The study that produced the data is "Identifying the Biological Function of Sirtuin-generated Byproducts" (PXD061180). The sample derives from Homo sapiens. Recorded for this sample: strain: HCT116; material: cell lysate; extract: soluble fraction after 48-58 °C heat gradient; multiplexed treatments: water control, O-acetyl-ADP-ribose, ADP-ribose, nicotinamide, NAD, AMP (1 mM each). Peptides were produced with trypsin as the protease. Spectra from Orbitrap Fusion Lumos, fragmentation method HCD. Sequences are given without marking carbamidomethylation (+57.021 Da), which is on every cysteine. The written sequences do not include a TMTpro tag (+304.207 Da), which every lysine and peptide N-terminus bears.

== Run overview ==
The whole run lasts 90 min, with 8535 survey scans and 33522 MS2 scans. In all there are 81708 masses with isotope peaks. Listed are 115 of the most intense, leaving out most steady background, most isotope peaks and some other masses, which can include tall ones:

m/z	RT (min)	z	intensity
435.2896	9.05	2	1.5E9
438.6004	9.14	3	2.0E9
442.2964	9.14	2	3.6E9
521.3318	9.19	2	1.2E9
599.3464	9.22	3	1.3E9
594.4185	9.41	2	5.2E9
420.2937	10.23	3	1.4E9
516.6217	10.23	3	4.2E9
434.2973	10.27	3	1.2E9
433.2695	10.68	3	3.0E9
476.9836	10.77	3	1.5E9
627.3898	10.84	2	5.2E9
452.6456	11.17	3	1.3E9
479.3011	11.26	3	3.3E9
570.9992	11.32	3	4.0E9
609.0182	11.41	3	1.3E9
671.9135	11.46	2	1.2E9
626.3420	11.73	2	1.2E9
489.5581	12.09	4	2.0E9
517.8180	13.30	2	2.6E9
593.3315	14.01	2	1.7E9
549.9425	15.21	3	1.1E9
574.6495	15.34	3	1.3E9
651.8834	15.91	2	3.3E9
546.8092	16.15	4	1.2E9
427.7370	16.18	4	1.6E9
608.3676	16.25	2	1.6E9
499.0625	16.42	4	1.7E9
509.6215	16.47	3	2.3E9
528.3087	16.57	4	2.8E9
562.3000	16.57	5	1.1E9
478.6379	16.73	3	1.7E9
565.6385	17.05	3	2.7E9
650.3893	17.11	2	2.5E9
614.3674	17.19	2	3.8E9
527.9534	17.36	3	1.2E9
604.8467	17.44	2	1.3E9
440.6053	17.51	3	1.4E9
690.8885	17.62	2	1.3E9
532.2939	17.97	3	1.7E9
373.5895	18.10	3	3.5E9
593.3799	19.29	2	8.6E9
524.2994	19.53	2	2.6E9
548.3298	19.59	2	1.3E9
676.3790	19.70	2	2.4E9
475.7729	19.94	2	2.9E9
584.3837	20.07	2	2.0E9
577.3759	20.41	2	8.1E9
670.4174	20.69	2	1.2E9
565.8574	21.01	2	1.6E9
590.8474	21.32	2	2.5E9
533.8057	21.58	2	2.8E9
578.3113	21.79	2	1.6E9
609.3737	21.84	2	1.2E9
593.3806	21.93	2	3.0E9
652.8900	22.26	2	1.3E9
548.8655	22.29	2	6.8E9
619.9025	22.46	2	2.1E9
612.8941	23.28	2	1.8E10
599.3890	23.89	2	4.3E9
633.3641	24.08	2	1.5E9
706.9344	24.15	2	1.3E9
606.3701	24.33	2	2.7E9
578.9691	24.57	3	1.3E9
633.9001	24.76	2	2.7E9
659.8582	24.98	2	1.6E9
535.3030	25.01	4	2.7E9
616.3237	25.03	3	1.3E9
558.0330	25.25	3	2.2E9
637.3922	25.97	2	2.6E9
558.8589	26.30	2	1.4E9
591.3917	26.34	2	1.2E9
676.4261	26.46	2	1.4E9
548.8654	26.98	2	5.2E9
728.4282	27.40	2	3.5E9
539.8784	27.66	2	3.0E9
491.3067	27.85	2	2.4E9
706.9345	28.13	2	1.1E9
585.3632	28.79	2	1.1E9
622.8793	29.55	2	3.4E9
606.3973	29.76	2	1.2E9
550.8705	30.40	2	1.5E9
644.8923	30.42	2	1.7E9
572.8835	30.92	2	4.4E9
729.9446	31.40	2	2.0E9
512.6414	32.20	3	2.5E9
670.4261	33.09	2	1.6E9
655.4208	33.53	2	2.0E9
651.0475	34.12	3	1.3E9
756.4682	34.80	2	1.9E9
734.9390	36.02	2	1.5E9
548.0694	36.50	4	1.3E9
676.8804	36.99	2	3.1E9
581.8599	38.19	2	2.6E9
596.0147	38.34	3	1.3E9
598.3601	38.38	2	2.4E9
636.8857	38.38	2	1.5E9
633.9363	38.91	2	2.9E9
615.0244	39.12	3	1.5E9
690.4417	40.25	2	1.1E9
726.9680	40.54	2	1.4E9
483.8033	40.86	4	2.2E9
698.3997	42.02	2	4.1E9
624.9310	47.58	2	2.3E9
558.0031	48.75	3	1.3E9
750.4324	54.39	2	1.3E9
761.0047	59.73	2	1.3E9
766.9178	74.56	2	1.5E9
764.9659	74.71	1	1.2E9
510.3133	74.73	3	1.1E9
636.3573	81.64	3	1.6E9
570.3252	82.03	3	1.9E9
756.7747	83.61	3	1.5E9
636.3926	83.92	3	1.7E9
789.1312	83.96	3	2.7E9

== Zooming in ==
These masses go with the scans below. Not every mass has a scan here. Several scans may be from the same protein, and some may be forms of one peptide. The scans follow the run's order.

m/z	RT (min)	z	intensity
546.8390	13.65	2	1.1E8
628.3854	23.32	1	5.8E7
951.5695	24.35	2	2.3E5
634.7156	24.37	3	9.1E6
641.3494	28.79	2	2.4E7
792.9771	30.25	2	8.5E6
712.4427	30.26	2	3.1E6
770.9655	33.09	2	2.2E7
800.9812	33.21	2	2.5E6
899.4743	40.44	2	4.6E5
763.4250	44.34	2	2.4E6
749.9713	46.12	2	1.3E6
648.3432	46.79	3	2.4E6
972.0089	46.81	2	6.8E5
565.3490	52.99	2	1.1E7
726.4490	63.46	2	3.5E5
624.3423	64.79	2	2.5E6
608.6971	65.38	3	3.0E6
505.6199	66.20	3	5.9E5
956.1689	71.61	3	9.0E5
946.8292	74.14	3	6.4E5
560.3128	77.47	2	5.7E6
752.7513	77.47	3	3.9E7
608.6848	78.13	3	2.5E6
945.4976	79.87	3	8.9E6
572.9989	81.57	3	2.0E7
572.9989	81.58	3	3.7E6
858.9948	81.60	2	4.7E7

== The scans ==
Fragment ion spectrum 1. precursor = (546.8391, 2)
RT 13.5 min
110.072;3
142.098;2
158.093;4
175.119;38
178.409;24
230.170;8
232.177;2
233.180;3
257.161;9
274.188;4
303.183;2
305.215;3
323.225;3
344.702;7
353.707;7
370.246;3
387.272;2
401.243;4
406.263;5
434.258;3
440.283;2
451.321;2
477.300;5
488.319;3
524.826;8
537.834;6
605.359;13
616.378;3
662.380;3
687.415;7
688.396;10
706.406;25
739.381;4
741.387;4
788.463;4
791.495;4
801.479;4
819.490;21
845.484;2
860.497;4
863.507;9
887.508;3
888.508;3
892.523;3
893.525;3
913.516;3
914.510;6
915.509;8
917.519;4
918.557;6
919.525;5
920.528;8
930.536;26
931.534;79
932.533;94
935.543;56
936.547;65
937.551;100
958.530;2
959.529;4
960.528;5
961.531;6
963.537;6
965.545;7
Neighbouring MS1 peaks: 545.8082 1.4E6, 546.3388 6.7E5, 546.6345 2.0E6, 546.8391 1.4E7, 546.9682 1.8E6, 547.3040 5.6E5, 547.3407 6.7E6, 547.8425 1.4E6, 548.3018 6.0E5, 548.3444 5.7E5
Peak annotations:
y1 +R	175.119
y2 +V	274.188
y3 +L	387.272
y4 +T	488.319
y5 +Q	616.378
y6 +A	687.415
b1 +T	406.263
b2 +A	477.300
b3 +Q	605.359
b4 +T	706.406
b5 +L	819.490
b6 +V	918.557
y1-NH3	158.093
y2-NH3	257.161
y3-NH3	370.246
b4-H2O	688.396
b5-H2O	801.479
a5	791.495
p-H2O++	537.834
tag ion	305.215
Matches:
#1 TAQTLVR (very strong, 99%)
Protein: Interleukin enhancer-binding factor 2 (ILF2, Q12905)

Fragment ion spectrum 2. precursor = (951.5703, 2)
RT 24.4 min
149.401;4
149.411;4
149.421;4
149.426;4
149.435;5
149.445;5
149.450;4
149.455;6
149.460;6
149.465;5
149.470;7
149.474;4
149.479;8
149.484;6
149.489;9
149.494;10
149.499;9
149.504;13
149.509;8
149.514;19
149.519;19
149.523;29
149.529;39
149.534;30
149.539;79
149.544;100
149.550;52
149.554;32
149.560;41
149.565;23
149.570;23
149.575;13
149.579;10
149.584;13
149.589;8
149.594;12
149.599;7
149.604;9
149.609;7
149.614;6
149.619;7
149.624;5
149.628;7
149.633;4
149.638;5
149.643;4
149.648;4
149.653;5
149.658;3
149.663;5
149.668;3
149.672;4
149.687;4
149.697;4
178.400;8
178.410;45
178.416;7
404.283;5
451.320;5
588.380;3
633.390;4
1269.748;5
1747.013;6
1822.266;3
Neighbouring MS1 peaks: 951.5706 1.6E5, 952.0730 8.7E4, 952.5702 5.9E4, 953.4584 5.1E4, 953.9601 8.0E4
Peak annotations:
y1 +K	451.320
y2 +H	588.380
y8	1269.748
b1 +V	404.283
b3 +TQ	633.390
Matches:
#1 VTQPELIQTHK (strong, 90%)
Protein: Ubiquitin carboxyl-terminal hydrolase BAP1 (BAP1, Q92560)

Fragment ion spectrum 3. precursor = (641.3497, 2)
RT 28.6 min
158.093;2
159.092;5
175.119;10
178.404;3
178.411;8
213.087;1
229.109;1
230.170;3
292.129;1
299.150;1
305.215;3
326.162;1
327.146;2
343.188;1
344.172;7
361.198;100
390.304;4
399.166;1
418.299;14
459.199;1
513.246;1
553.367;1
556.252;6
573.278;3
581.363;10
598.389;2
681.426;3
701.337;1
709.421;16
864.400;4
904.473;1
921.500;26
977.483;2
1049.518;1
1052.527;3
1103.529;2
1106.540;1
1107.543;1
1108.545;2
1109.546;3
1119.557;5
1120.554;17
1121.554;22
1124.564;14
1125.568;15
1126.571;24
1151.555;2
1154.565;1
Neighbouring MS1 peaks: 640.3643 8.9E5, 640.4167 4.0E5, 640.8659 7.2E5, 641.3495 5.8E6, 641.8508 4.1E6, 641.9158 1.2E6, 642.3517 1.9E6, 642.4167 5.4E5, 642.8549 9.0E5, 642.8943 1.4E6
Peak annotations:
y1 +R	175.119
y2 +W	361.198
y4 +PD	573.278
y5 +Q	701.337
y6 +Y	864.400
b1 +L	418.299
b2 +Y	581.363
b3 +Q	709.421
b5 +PD	921.500
y1-NH3	158.093
y2-H2O	343.188
y2-NH3	344.172
y3-NH3	459.199
y4-NH3	556.252
b5-NH3	904.473
a1	390.304
a2	553.367
a3	681.426
internal PD	213.087
internal YQ	292.129
internal PDW	399.166
W immonium	159.092
tag ion	305.215
Matches:
#1 LYQPDWR (very strong, 98%)
Protein: Squalene synthase (FDFT1, P37268)

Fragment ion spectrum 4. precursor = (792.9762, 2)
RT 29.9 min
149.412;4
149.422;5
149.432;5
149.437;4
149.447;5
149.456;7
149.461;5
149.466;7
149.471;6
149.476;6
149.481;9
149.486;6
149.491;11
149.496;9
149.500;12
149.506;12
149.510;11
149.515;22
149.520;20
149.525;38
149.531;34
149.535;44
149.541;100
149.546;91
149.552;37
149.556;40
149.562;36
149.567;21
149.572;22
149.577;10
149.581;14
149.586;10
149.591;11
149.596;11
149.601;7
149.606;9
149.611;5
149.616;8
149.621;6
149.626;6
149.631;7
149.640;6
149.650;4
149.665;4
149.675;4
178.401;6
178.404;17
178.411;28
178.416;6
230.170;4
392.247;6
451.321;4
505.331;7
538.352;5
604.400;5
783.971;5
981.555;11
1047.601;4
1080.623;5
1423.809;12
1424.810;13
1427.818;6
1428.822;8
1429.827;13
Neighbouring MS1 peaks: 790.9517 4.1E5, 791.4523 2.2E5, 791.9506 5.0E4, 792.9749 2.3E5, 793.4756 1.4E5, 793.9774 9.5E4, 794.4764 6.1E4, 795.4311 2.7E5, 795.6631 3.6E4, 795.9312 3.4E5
Peak annotations:
y1 +K	451.321
y2 +S	538.352
y7	981.555
y8 +V	1080.623
b1 +S	392.247
b2 +L	505.331
b3 +V	604.400
b8	1047.601
p-H2O++	783.971
Matches:
#1 SLVGSEGLSK (strong, 90%)
Protein: B-cell CLL/lymphoma 9-like protein (BCL9L, Q86UU0)

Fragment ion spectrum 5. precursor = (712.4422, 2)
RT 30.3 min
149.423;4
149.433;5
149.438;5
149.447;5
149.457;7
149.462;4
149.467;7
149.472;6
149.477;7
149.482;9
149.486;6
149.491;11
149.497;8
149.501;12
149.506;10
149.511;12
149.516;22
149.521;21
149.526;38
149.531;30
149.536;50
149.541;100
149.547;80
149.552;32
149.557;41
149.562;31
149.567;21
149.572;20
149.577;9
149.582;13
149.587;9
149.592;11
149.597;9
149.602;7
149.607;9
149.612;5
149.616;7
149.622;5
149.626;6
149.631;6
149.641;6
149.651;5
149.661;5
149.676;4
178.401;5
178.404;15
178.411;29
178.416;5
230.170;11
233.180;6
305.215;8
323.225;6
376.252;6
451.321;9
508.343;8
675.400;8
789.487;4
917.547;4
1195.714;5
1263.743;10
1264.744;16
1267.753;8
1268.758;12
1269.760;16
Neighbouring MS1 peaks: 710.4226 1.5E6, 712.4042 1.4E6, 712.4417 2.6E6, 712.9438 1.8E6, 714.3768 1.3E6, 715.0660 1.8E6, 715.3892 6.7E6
Peak annotations:
y1 +K	451.321
y2 +G	508.343
b1 +A	376.252
b4 +EGL	675.400
tag ion	305.215
Matches:
#1 AEGLLQGK (strong, 90%)
Protein: Poly [ADP-ribose] polymerase 2 (PARP2, Q9UGN5)

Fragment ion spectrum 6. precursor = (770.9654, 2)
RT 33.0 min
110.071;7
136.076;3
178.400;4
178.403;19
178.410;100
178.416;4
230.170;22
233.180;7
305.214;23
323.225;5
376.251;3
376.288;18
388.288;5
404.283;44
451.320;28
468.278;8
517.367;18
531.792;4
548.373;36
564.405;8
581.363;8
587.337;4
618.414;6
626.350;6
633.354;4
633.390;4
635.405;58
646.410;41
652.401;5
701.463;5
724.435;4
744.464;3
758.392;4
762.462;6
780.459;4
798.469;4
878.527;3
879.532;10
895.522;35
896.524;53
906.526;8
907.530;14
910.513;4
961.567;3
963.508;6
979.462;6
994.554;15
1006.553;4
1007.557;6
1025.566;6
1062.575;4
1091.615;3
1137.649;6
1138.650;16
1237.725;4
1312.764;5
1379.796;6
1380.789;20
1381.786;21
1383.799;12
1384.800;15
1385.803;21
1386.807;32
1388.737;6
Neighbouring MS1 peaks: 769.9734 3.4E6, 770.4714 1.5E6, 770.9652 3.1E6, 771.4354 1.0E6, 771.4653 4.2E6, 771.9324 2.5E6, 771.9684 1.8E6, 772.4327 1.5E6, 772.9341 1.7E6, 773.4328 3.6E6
Peak annotations:
y1 +K	451.320
y3 +PS	635.405
y4 +Y	798.469
y5 +P	895.522
y7 +LE	1137.649
b1 +V	404.283
b2 +L	517.367
b3 +E	646.410
b5 +PY	906.526
y4-H2O	780.459
y6-H2O	1006.553
a1	376.288
a3	618.414
a5	878.527
Y immonium	136.076
tag ion	305.214
Matches:
#1 VLEPYPSK (very strong, 98%)
Protein: Leucine--tRNA ligase, cytoplasmic (LARS1, Q9P2J5)

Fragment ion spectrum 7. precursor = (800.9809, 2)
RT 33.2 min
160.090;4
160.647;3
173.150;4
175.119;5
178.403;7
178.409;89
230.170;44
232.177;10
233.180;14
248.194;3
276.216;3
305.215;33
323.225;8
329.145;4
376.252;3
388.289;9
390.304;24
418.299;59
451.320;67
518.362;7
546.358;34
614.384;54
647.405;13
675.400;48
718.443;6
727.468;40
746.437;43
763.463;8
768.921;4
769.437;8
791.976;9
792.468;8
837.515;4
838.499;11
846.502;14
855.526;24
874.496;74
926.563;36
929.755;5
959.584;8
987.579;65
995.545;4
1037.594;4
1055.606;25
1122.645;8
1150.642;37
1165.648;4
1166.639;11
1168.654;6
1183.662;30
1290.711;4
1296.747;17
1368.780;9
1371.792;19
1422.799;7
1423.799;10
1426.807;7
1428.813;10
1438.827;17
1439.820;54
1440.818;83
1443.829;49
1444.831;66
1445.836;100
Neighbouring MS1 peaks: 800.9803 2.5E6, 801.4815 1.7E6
Peak annotations:
y1 +K	451.320
y2 +Y	614.384
y3 +L	727.468
y4 +Q	855.526
y5 +A	926.563
y6 +E	1055.606
y7 +Q	1183.662
b1 +L	418.299
b2 +Q	546.358
b3 +E	675.400
b4 +A	746.437
b5 +Q	874.496
b6 +L	987.579
b7 +Y	1150.642
y4-H2O	837.515
y4-NH3	838.499
y6-H2O	1037.594
y7-H2O	1165.648
y7-NH3	1166.639
a1	390.304
a2	518.362
a3	647.405
a4	718.443
a5	846.502
a6	959.584
a7	1122.645
p-H2O++	791.976
p-NH3++	792.468
internal QEA	329.145
tag ion	305.215
Matches:
#1 LQEAQLYK (very strong, 99%)
Protein: Tetratricopeptide repeat protein 9C (TTC9C, Q8N5M4)

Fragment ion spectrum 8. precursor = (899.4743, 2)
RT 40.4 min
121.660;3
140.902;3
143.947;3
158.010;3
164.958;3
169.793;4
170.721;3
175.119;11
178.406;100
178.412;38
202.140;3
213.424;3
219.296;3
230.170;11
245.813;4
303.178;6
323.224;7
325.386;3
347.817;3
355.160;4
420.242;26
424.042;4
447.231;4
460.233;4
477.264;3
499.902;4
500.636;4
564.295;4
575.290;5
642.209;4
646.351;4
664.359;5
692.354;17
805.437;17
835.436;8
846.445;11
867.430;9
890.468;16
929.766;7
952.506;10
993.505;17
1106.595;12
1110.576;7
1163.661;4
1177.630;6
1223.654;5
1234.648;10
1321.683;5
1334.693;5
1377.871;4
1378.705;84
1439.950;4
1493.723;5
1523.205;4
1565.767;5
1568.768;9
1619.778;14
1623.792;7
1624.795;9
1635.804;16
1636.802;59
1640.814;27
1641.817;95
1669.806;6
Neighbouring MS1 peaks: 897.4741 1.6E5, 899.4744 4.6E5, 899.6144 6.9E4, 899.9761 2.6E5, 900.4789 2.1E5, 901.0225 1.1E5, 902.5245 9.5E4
Peak annotations:
y1 +R	175.119
y4 +GNT	447.231
y5 +Q	575.290
y8 +GTL	846.445
y9 +F	993.505
y10 +L	1106.595
y11 +A	1177.630
y12 +G	1234.648
y13 +S	1321.683
y14 +G	1378.705
b1 +D	420.242
b2 +G	477.264
b3 +S	564.295
b5 +GA	692.354
b6 +L	805.437
b7 +F	952.506
b9 +GT	1110.576
b10 +L	1223.654
b11-NH3	1334.693
a5	664.359
p-H2O++	890.468
Matches:
#1 DGSGALFGTLQGNTR (very strong, 99%)
Protein: Eukaryotic peptide chain release factor subunit 1 (ETF1, P62495)

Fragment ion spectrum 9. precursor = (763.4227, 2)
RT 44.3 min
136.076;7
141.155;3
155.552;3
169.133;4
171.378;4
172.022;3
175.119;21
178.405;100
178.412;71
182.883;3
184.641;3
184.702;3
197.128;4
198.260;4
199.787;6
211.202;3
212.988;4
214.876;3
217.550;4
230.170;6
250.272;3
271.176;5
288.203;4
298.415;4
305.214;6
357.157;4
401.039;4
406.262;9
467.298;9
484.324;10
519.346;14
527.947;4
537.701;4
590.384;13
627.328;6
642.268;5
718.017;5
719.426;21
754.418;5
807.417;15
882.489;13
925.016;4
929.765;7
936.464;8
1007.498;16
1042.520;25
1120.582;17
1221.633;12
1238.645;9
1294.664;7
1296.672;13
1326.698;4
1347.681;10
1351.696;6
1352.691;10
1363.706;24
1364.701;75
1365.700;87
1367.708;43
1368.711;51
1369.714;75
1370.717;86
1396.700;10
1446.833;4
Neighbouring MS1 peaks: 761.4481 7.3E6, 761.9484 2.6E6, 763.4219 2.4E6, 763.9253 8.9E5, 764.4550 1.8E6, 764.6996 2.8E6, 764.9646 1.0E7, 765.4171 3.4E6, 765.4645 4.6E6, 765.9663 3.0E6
Peak annotations:
y1 +R	175.119
y2 +L	288.203
y4 +PV	484.324
y6 +YC	807.417
y7 +E	936.464
y8 +A	1007.498
y9 +L	1120.582
b1 +T	406.262
b2 +L	519.346
b3 +A	590.384
b4 +E	719.426
b5 +Y	882.489
b6 +C	1042.520
b8 +PV	1238.645
y2-NH3	271.176
y4-NH3	467.298
y5-NH3	627.328
p-H2O++	754.418
internal CPV	357.157
Y immonium	136.076
tag ion	305.214
Matches:
#1 TLAEYCPVLR (very strong, 99%)
Protein: F-box/LRR-repeat protein 15 (FBXL15, Q9H469)

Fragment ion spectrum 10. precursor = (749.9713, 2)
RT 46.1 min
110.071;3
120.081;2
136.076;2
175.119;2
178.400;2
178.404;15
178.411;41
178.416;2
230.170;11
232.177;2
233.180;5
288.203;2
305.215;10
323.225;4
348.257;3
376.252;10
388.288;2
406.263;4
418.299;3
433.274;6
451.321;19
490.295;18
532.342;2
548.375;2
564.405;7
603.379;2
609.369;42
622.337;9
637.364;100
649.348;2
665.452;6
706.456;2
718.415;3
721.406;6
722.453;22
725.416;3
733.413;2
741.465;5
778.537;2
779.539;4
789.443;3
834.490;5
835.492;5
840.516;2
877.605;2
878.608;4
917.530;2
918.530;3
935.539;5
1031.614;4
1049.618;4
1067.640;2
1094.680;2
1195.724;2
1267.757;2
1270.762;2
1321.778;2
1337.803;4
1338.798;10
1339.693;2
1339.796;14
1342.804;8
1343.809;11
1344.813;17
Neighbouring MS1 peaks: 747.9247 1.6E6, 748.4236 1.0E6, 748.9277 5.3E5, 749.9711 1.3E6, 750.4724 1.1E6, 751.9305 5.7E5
Peak annotations:
y1 +K	451.321
y2 +I	564.405
y3 +T	665.452
y4 +L	778.537
y5 +V	877.605
b1 +T	406.263
b3 +TD	622.337
b4 +V	721.406
b5 +L	834.490
b6 +T	935.539
b6-H2O	917.530
p-NH3++	741.465
tag ion	305.215
b5 isotope	835.492
Matches:
#1 TTDVLTIK (strong, 90%)
Protein: Small ribosomal subunit protein mS35 (MRPS35, P82673)

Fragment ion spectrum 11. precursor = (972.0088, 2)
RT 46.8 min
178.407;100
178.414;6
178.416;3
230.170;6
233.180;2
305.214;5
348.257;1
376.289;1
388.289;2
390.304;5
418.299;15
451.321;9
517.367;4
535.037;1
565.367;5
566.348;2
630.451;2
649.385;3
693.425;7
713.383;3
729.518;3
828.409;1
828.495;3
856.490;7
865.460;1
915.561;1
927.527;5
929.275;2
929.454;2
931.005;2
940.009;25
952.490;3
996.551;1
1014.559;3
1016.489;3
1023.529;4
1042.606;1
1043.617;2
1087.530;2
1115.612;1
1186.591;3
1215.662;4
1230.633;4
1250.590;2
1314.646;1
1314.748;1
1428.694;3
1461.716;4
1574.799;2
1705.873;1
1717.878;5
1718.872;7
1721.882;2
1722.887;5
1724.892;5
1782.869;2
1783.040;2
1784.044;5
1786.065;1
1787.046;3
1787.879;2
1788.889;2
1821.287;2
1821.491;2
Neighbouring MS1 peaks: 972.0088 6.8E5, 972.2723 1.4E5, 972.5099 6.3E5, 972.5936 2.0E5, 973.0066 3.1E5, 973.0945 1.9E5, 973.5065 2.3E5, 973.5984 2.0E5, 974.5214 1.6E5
Peak annotations:
y1 +K	451.321
y2 +D	566.348
y3 +M[+15.9949]	713.383
y4 +D	828.409
y5 +T	929.454
y6 +S	1016.489
y7 +A	1087.530
y8 +Y	1250.590
b1 +L	418.299
b2 +F	565.367
b3 +Q	693.425
b4 +Y	856.490
b5 +A	927.527
b6 +S	1014.559
b7 +T	1115.612
b8 +D	1230.633
y3-CH4SO	649.385
y5-CH4SO	865.460
y6-CH4SO	952.490
y7-CH4SO	1023.529
y8-CH4SO	1186.591
y9-CH4SO	1314.646
y10-CH4SO	1461.716
b6-H2O	996.551
b10-CH4SO	1428.694
a1	390.304
a4	828.495
p-CH4SO++	940.009
tag ion	305.214
Matches:
#1 LFQYASTDM[+15.9949]DK (very strong, 99%)
Protein: Myocyte-specific enhancer factor 2A (MEF2A, Q02078) (or a close relative)

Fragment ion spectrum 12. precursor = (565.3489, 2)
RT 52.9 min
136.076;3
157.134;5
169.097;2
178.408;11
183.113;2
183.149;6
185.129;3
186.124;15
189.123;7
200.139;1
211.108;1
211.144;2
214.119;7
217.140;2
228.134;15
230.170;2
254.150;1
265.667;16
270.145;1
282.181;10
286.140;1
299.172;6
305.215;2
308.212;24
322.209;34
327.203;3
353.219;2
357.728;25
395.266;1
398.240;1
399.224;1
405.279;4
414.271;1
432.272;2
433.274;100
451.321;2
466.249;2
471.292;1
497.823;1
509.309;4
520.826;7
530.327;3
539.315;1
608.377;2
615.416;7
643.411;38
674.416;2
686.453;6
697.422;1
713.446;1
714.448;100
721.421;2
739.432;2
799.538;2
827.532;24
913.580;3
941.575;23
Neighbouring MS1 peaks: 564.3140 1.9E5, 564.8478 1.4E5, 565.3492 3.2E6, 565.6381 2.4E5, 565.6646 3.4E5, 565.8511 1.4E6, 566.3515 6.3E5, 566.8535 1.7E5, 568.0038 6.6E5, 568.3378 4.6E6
Peak annotations:
y2 +VA	189.123
y7	697.422
b1 +Q	433.274
b2 +P	530.327
b3 +L	643.411
b4 +A	714.448
b5 +L	827.532
b6 +N	941.575
y3-NH3	286.140
y4-H2O	398.240
y4-NH3	399.224
a1	405.279
a3	615.416
a4	686.453
a5	799.538
a6	913.580
internal LA-CO	157.134
internal PL-CO	183.149
internal LA	185.129
internal NV-CO	186.124
internal LN-CO	200.139
internal PL	211.144
internal NV	214.119
internal LN	228.134
internal PLA	282.181
internal ALN	299.172
internal LNV	327.203
internal PLAL	395.266
internal PLALN	509.309
internal PLALNV	608.377
tag ion	305.215
Matches:
#1 QPLALNVA (very strong, 99%)
Protein: Interleukin enhancer-binding factor 2 (ILF2, Q12905)

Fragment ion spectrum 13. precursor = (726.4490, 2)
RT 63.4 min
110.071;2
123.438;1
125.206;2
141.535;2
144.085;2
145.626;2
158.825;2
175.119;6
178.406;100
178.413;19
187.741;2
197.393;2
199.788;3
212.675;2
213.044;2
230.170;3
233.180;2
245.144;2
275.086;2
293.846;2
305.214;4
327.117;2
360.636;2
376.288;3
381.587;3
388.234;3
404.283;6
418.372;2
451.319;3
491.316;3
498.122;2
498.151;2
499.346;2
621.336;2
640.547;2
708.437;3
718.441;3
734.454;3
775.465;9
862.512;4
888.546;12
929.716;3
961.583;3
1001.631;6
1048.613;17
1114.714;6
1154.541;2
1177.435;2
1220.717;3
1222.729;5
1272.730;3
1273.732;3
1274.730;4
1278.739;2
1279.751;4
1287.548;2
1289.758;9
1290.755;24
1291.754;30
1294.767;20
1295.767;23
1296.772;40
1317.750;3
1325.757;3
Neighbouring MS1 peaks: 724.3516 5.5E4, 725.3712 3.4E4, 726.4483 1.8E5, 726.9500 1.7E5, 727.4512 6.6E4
Peak annotations:
y1 +R	175.119
y6	734.454
y7 +Q	862.512
y8 +V	961.583
y9 +S	1048.613
b1 +V	404.283
b2 +S	491.316
b4 +VQ	718.441
b5 +G	775.465
b6 +I	888.546
b7 +I	1001.631
b8 +I	1114.714
a1	376.288
tag ion	305.214
Matches:
#1 VSVQGIIIYR (very strong, 99%)
Protein: ADP/ATP translocase 2 (SLC25A5, P05141) (or a close relative)

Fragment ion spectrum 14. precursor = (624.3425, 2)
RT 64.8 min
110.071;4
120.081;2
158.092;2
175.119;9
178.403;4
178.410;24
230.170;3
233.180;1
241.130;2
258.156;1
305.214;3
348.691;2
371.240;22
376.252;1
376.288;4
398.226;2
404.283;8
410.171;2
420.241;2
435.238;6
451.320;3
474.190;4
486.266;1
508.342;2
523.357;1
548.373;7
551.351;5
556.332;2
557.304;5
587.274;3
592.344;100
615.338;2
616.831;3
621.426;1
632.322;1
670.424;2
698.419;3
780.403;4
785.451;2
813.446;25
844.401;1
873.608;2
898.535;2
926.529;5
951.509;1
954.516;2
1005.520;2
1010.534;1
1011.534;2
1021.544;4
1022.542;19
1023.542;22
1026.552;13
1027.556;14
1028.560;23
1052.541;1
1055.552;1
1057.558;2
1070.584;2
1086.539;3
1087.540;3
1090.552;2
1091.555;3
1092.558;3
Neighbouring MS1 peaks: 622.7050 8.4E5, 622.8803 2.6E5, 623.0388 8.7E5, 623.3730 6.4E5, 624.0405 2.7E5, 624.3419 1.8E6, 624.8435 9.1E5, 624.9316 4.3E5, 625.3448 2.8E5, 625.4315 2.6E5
Peak annotations:
y1 +R	175.119
y3 +LM[+15.9949]	435.238
y6 +FFD	844.401
b1 +V	404.283
b2 +F	551.351
b3 +F	698.419
b4 +D	813.446
b5 +L	926.529
y1-NH3	158.092
y2-CH4SO	258.156
y3-CH4SO	371.240
y4-CH4SO	486.266
y6-CH4SO	780.403
b6-H2O	1055.552
a1	376.288
a2	523.357
a3	670.424
a4	785.451
a5	898.535
p-CH4SO++	592.344
p-H2O++	615.338
F immonium	120.081
tag ion	305.214
Matches:
#1 VFFDLM[+15.9949]R (very strong, 99%)
Protein: Ras-related protein Ral-A (RALA, P11233) (or a close relative)

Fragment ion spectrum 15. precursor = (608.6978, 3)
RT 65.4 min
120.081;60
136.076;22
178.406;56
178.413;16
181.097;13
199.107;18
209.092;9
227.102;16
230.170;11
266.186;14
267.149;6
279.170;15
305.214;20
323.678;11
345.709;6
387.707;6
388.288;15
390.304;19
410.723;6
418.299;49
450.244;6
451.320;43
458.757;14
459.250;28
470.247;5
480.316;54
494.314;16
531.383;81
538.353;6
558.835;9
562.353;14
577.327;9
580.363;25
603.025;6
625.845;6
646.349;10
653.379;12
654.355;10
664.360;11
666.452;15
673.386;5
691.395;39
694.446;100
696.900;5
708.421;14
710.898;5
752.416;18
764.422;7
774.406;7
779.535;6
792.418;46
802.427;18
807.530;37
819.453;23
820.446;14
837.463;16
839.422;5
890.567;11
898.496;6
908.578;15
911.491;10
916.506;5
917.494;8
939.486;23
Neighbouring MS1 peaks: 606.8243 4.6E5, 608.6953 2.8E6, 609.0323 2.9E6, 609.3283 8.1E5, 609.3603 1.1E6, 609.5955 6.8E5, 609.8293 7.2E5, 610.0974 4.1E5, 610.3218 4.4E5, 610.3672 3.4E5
Peak annotations:
y1 +K	451.320
y2 +E	580.363
y3 +Q	708.421
y4 +E[-18.0106]	819.453
y5 +P	916.506
y5++	458.757
b1 +I	418.299
b2 +L	531.383
b3 +Y	694.446
b4 +L	807.530
b5 +T	908.578
y2-H2O	562.353
y3-NH3	691.395
y3-H2O++	345.709
y4-NH3	802.427
y5-H2O	898.496
y5-NH3++	450.244
b5-H2O	890.567
a1	390.304
a3	666.452
a4	779.535
p-NH3+++	603.025
internal PE[-18.0106]-CO	181.097
internal TP	199.107
internal PE[-18.0106]	209.092
Y immonium	136.076
tag ion	305.214
Matches:
#1 ILYLTPE[-18.0106]QEK (moderate, 70%)
#2 something else (very weak, 30%)
Protein: Eukaryotic peptide chain release factor subunit 1 (ETF1, P62495), if the peptide is right

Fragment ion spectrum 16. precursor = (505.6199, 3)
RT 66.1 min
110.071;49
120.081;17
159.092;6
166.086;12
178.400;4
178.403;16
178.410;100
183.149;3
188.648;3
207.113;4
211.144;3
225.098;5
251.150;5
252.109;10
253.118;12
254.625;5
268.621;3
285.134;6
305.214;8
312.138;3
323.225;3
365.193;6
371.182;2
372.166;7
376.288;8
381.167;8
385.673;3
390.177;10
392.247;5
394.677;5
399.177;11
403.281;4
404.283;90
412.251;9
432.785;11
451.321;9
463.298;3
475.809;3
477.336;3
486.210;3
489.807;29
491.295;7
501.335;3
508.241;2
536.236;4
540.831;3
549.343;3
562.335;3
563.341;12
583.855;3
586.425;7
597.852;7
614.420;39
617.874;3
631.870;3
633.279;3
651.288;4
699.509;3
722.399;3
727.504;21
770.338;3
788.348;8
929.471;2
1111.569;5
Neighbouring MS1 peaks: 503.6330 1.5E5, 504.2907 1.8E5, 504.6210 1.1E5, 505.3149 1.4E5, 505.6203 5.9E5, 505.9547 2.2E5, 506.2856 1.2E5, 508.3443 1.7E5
Peak annotations:
y1 +F	166.086
y2 +S	253.118
y3 +H	390.177
y5 +NF	651.288
y6 +H	788.348
y6++	394.677
y9 +PLL	1111.569
b1 +V	404.283
b2 +P	501.335
b3 +L	614.420
b4 +L	727.504
b5++ +H	432.785
b6++ +N	489.807
b7++ +F	563.341
b8++ +H	631.870
y3-H2O	372.166
y5-H2O	633.279
y6-H2O	770.338
y6-H2O++	385.673
a1	376.288
a3	586.425
a4	699.509
internal PL-CO	183.149
internal PL	211.144
internal HS	225.098
internal LH	251.150
internal HN	252.109
internal FH	285.134
internal LHN	365.193
internal HNF	399.177
internal NFHS	486.210
internal HNFH	536.236
internal PLLHNF	722.399
H immonium	110.071
F immonium	120.081
tag ion	305.214
Matches:
#1 VPLLHNFHSF (very strong, 99%)
Protein: Squalene synthase (FDFT1, P37268)

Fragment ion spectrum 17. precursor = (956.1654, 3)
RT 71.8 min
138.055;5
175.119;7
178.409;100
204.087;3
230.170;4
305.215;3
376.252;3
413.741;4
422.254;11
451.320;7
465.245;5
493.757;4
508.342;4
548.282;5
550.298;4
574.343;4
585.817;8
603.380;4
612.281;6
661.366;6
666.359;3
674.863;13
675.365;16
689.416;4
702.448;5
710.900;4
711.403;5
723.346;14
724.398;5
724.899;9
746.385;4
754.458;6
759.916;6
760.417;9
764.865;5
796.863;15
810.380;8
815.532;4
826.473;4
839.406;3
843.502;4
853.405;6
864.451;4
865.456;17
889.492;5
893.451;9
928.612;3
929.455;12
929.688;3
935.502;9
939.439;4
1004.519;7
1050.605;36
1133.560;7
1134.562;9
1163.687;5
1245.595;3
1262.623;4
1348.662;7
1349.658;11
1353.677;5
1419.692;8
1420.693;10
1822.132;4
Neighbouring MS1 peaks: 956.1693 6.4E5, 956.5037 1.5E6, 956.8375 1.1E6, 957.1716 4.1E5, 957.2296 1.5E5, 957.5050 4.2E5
Peak annotations:
y1 +R	175.119
y7	889.492
y8 +D	1004.519
y9 +E	1133.560
y11 +SQ	1348.662
y12 +A	1419.692
b5	843.502
b5++	422.254
b9++	674.863
b10++ +V	724.398
b11++ +A	759.916
y8-H2O++	493.757
b5-NH3	826.473
b5-NH3++	413.741
tag ion	305.215
b9++ isotope	675.365
b11++ isotope	760.417
y9 isotope	1134.562
y11 isotope	1349.658
y12 isotope	1420.693
Matches:
#1 RPLGDSLSW[+31.9898]VASQEDTNCILLR (very weak, 35%)
#2 something else (moderate, 65%)
Protein: Protein Mis18-alpha (MIS18A, Q9NYP9), if the peptide is right

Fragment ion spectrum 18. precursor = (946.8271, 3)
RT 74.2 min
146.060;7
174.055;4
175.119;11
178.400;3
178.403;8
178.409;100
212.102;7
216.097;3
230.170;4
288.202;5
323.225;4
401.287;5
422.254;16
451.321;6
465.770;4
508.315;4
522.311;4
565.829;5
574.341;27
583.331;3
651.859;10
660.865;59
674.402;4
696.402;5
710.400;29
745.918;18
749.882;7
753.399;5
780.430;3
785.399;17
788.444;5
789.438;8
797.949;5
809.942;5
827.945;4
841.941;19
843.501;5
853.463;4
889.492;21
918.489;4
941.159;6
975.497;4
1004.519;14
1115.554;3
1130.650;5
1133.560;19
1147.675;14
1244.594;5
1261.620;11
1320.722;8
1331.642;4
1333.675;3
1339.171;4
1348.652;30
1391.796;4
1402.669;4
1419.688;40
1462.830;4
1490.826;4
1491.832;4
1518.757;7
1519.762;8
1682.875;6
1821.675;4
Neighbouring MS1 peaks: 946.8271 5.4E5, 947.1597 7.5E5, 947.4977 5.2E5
Peak annotations:
y1 +R	175.119
y2 +L	288.202
y3 +L	401.287
y5 +CI	674.402
y6 +N	788.444
y7 +T	889.492
y8 +D	1004.519
y9 +E	1133.560
y10 +Q	1261.620
y11 +S	1348.652
y12 +A	1419.688
y13 +V	1518.757
b5	843.501
b5++	422.254
b6++ +S	465.770
b7++ +L	522.311
b8 +S	1130.650
b8++	565.829
b9 +W[+3.9949]	1320.722
b9++	660.865
b10++ +V	710.400
b11 +A	1490.826
b11++	745.918
b12++ +S	789.438
b13++ +Q	853.463
b15++ +ED	975.497
y9-H2O	1115.554
y10-NH3	1244.594
y12-NH3	1402.669
b9-H2O++	651.859
b12-H2O++	780.430
a11	1462.830
p-NH3+++	941.159
internal SQ	216.097
b11 isotope	1491.832
y13 isotope	1519.762
Matches:
#1 RPLGDSLSW[+3.9949]VASQEDTNCILLR (strong, 90%)
Protein: Protein Mis18-alpha (MIS18A, Q9NYP9)

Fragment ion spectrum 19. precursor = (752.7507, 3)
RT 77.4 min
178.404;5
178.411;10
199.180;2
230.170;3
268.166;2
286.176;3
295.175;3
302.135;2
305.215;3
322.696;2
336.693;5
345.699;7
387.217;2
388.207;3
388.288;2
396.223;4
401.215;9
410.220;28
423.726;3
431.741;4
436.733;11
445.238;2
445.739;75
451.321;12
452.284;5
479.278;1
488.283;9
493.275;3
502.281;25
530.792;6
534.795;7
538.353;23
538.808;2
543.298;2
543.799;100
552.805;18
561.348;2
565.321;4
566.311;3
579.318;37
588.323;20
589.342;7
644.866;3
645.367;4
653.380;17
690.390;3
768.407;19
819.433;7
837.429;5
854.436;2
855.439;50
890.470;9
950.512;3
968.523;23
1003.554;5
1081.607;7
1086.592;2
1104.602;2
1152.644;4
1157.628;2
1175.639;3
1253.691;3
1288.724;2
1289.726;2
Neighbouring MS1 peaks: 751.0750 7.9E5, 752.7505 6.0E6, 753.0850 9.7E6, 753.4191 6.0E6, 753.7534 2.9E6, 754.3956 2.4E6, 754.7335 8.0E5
Peak annotations:
y1 +K	451.321
y2 +S	538.353
y3 +D	653.380
y4 +D	768.407
y5 +S	855.439
y6 +L	968.523
y7 +L	1081.607
y8 +A	1152.644
y9 +T	1253.691
b1 +F	452.284
b2 +H	589.342
b2++	295.175
b3 +T	690.390
b3++	345.699
b4 +E	819.433
b4++	410.220
b5 +A	890.470
b5++	445.739
b6 +L	1003.554
b6++	502.281
b7 +T	1104.602
b7++	552.805
b8 +A	1175.639
b8++	588.323
b9 +L	1288.724
b9++	644.866
y5-H2O	837.429
y6-H2O	950.512
b3-H2O++	336.693
b4-H2O++	401.215
b5-H2O++	436.733
b6-H2O++	493.275
b7-H2O	1086.592
b7-H2O++	543.799
b8-H2O	1157.628
b8-H2O++	579.318
a2	561.348
internal ALT-H2O	268.166
internal ALT	286.176
internal TEA	302.135
tag ion	305.215
b9++ isotope	645.367
b9 isotope	1289.726
Matches:
#1 FHTEALTALLSDDSK (very strong, 99%)
Protein: Eukaryotic peptide chain release factor subunit 1 (ETF1, P62495)

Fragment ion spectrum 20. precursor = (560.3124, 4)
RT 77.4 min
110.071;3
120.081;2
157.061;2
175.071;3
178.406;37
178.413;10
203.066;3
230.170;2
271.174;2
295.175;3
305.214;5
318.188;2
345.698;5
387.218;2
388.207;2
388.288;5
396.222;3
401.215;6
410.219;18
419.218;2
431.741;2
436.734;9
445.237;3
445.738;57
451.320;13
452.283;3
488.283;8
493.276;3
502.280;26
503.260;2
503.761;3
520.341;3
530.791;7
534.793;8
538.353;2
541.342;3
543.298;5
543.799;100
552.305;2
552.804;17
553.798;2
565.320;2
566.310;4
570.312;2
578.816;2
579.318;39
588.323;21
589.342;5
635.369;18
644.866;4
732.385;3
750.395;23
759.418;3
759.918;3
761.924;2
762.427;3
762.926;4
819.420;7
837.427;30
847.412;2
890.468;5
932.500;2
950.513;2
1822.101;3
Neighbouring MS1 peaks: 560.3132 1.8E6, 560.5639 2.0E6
Against scan 19, this peptide measures about 18.01 Da lighter. Recurring here: scan 19's b5, b5++, b6++, b7++, b8++, b9++, y1 and y2. Shifted by that mass: that scan's y3 to 635.369, y4 to 750.395, y5 to 837.427, y6 to 950.513.
Peak annotations:
y1 +K	451.320
y2 +S	538.353
y3 +D[-18.0106]	635.369
y3++	318.188
y4 +D	750.395
y5 +S	837.427
y5++	419.218
y6 +L	950.513
b1 +F	452.283
b2 +H	589.342
b2++	295.175
b3++ +T	345.698
b4++ +E	410.219
b5 +A	890.468
b5++	445.738
b6++ +L	502.280
b7++ +T	552.804
b8++ +A	588.323
b9++ +L	644.866
y2-H2O	520.341
y4-H2O	732.385
y6-H2O	932.500
b4-H2O++	401.215
b5-H2O++	436.734
b6-H2O++	493.276
b7-H2O++	543.799
b8-H2O++	579.318
internal SD-CO	175.071
internal SD	203.066
H immonium	110.071
F immonium	120.081
tag ion	305.214
Matches:
#1 FHTEALTALLSDD[-18.0106]SK (strong, 85%)
#2 FHTEALTALLSDDS[-18.0106]K (very weak, 5%)
Protein: Eukaryotic peptide chain release factor subunit 1 (ETF1, P62495)

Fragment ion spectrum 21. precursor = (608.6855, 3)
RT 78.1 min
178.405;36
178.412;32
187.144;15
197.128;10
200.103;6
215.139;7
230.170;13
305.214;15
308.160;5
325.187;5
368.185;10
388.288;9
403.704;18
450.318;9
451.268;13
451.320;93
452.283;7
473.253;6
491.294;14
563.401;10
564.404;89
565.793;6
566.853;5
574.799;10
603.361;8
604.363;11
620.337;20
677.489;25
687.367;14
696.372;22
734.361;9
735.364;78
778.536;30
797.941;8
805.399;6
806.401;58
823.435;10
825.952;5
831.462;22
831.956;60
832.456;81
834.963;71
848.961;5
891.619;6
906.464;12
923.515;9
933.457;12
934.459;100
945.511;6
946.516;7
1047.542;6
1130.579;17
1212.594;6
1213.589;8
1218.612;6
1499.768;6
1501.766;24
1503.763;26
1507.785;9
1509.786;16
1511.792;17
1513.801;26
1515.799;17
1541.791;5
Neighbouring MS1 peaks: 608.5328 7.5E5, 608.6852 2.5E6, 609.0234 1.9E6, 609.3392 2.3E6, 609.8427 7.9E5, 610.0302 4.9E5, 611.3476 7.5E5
Peak annotations: none
Matches: unidentified

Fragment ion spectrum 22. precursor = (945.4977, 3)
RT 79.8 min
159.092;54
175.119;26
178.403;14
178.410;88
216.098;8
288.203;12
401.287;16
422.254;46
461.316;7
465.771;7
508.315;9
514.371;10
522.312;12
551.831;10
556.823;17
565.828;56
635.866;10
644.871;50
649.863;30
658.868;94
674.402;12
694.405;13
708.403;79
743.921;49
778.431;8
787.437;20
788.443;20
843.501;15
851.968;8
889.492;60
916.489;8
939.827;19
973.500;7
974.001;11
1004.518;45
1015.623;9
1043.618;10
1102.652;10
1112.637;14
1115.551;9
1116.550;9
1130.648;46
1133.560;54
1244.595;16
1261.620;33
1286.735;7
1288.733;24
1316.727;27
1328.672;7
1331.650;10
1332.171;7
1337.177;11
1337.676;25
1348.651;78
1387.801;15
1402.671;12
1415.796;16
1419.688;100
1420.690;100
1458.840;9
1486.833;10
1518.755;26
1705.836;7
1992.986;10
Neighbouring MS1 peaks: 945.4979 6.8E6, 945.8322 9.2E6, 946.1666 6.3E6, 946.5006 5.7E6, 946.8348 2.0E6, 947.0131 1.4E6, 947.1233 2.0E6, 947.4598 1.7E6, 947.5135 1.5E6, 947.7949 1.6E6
Compared with scan 18, this peptide measures about 3.99 Da lighter. Recurring here: scan 18's y6, y7, y8, y9, y10, y11, y12 and y13. Moved by the same mass, divided by the ion's charge: that scan's b9 to 1316.727, b9++ to 658.868, b10++ to 708.403, b11 to 1486.833, b11++ to 743.921.
Peak annotations:
y1 +R	175.119
y2 +L	288.203
y3 +L	401.287
y4 +I	514.371
y5 +C	674.402
y6 +N	788.443
y7 +T	889.492
y8 +D	1004.518
y9 +E	1133.560
y10 +Q	1261.620
y11 +S	1348.651
y12 +A	1419.688
y13 +V	1518.755
b1 +R	461.316
b5	843.501
b5++	422.254
b6++ +S	465.771
b7 +L	1043.618
b7++	522.312
b8 +S	1130.648
b8++	565.828
b9 +W	1316.727
b9++	658.868
b10 +V	1415.796
b10++	708.403
b11 +A	1486.833
b11++	743.921
b12++ +S	787.437
b15++ +QED	973.500
y9-H2O	1115.551
y10-NH3	1244.595
y12-NH3	1402.671
b8-H2O	1112.637
b8-H2O++	556.823
b9-H2O++	649.863
b12-H2O++	778.431
a7	1015.623
a8	1102.652
a9	1288.733
a10	1387.801
a11	1458.840
p-NH3+++	939.827
internal SQ	216.098
W immonium	159.092
b15++ isotope	974.001
y9-H2O isotope	1116.550
y12 isotope	1420.690
Matches:
#1 RPLGDSLSWVASQEDTNCILLR (very strong, 99%)
Protein: Protein Mis18-alpha (MIS18A, Q9NYP9)

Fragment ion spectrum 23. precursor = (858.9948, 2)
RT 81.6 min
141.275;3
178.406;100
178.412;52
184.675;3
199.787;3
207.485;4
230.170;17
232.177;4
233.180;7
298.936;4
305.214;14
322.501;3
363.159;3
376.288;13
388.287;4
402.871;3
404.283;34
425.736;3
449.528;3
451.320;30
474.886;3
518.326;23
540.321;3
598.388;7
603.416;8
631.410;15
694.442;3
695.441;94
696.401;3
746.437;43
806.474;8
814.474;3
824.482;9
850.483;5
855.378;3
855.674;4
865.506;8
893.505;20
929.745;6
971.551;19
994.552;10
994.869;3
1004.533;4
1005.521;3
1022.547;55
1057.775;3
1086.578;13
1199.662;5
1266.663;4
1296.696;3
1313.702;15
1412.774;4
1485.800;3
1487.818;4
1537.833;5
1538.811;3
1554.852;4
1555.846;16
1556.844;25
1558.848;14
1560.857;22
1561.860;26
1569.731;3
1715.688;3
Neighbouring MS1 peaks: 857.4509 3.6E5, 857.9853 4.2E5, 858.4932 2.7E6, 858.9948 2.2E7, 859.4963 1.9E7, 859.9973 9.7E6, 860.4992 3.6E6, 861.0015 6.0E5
Peak annotations:
y1 +K	451.320
y2 +F	598.388
y3 +P	695.441
y4 +E	824.482
y5 +F	971.551
y6 +D	1086.578
y7 +I	1199.662
y8 +N	1313.702
b1 +V	404.283
b2 +N	518.326
b3 +I	631.410
b4 +D	746.437
b5 +F	893.505
b6 +E	1022.547
b8 +PF	1266.663
y4-H2O	806.474
b6-H2O	1004.533
b6-NH3	1005.521
a1	376.288
a3	603.416
a5	865.506
a6	994.552
p-NH3++	850.483
tag ion	305.214
Matches:
#1 VNIDFEPFK (very strong, 99%)
Protein: Eukaryotic peptide chain release factor subunit 1 (ETF1, P62495)

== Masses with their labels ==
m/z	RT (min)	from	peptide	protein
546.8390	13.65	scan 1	TAQTLVR	ILF2
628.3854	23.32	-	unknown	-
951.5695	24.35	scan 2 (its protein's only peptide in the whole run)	VTQPELIQTHK	BAP1 (rests on one peptide)
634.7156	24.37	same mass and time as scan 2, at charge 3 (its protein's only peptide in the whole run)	VTQPELIQTHK	BAP1 (rests on one peptide)
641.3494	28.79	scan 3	LYQPDWR	FDFT1
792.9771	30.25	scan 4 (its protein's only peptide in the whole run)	SLVGSEGLSK	BCL9L (rests on one peptide)
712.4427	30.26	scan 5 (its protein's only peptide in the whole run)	AEGLLQGK	PARP2 (rests on one peptide)
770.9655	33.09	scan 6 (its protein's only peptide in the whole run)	VLEPYPSK	LARS1 (rests on one peptide)
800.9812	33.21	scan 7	LQEAQLYK	TTC9C
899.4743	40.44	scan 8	DGSGALFGTLQGNTR	ETF1
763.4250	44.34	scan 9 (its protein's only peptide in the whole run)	TLAEYCPVLR	FBXL15 (rests on one peptide)
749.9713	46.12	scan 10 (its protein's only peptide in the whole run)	TTDVLTIK	MRPS35 (rests on one peptide)
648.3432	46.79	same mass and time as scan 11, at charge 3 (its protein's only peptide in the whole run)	LFQYASTDM[+15.9949]DK	MEF2A (or a close relative) (rests on one peptide)
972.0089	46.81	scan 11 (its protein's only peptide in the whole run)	LFQYASTDM[+15.9949]DK	MEF2A (or a close relative) (rests on one peptide)
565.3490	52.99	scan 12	QPLALNVA	ILF2
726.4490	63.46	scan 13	VSVQGIIIYR	SLC25A5 (or a close relative)
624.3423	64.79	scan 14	VFFDLM[+15.9949]R	RALA (or a close relative)
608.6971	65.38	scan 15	ILYLTPE[-18.0106]QEK (uncertain)	ETF1, if the peptide is right
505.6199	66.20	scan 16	VPLLHNFHSF	FDFT1
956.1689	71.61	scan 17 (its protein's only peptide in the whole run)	RPLGDSLSW[+31.9898]VASQEDTNCILLR (only a guess)	MIS18A, if the peptide is right (rests on one peptide)
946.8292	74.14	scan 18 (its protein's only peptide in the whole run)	RPLGDSLSW[+3.9949]VASQEDTNCILLR	MIS18A (rests on one peptide)
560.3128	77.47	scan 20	FHTEALTALLSDD[-18.0106]SK (site uncertain)	ETF1
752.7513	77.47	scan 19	FHTEALTALLSDDSK	ETF1
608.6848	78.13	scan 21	unknown	-
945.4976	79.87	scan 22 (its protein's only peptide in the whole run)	RPLGDSLSWVASQEDTNCILLR	MIS18A (rests on one peptide)
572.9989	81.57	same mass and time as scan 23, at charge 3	VNIDFEPFK	ETF1
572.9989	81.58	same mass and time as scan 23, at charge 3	VNIDFEPFK	ETF1
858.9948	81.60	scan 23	VNIDFEPFK	ETF1

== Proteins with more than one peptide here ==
- Scans 1 and 12: 2 peptides of Interleukin enhancer-binding factor 2 (ILF2, Q12905). These scans cover residues 260-267 and 313-319 of its 390 residues.
- Scans 3 and 16: 2 peptides of Squalene synthase (FDFT1, P37268). These scans cover residues 94-110 of its 417 residues.
- Scans 8, 19, 20 and 23: 3 peptides of Eukaryotic peptide chain release factor subunit 1 (ETF1, P62495). These scans cover residues 110-118, 131-145 and 152-166 of its 437 residues. Scan 15 may belong here too.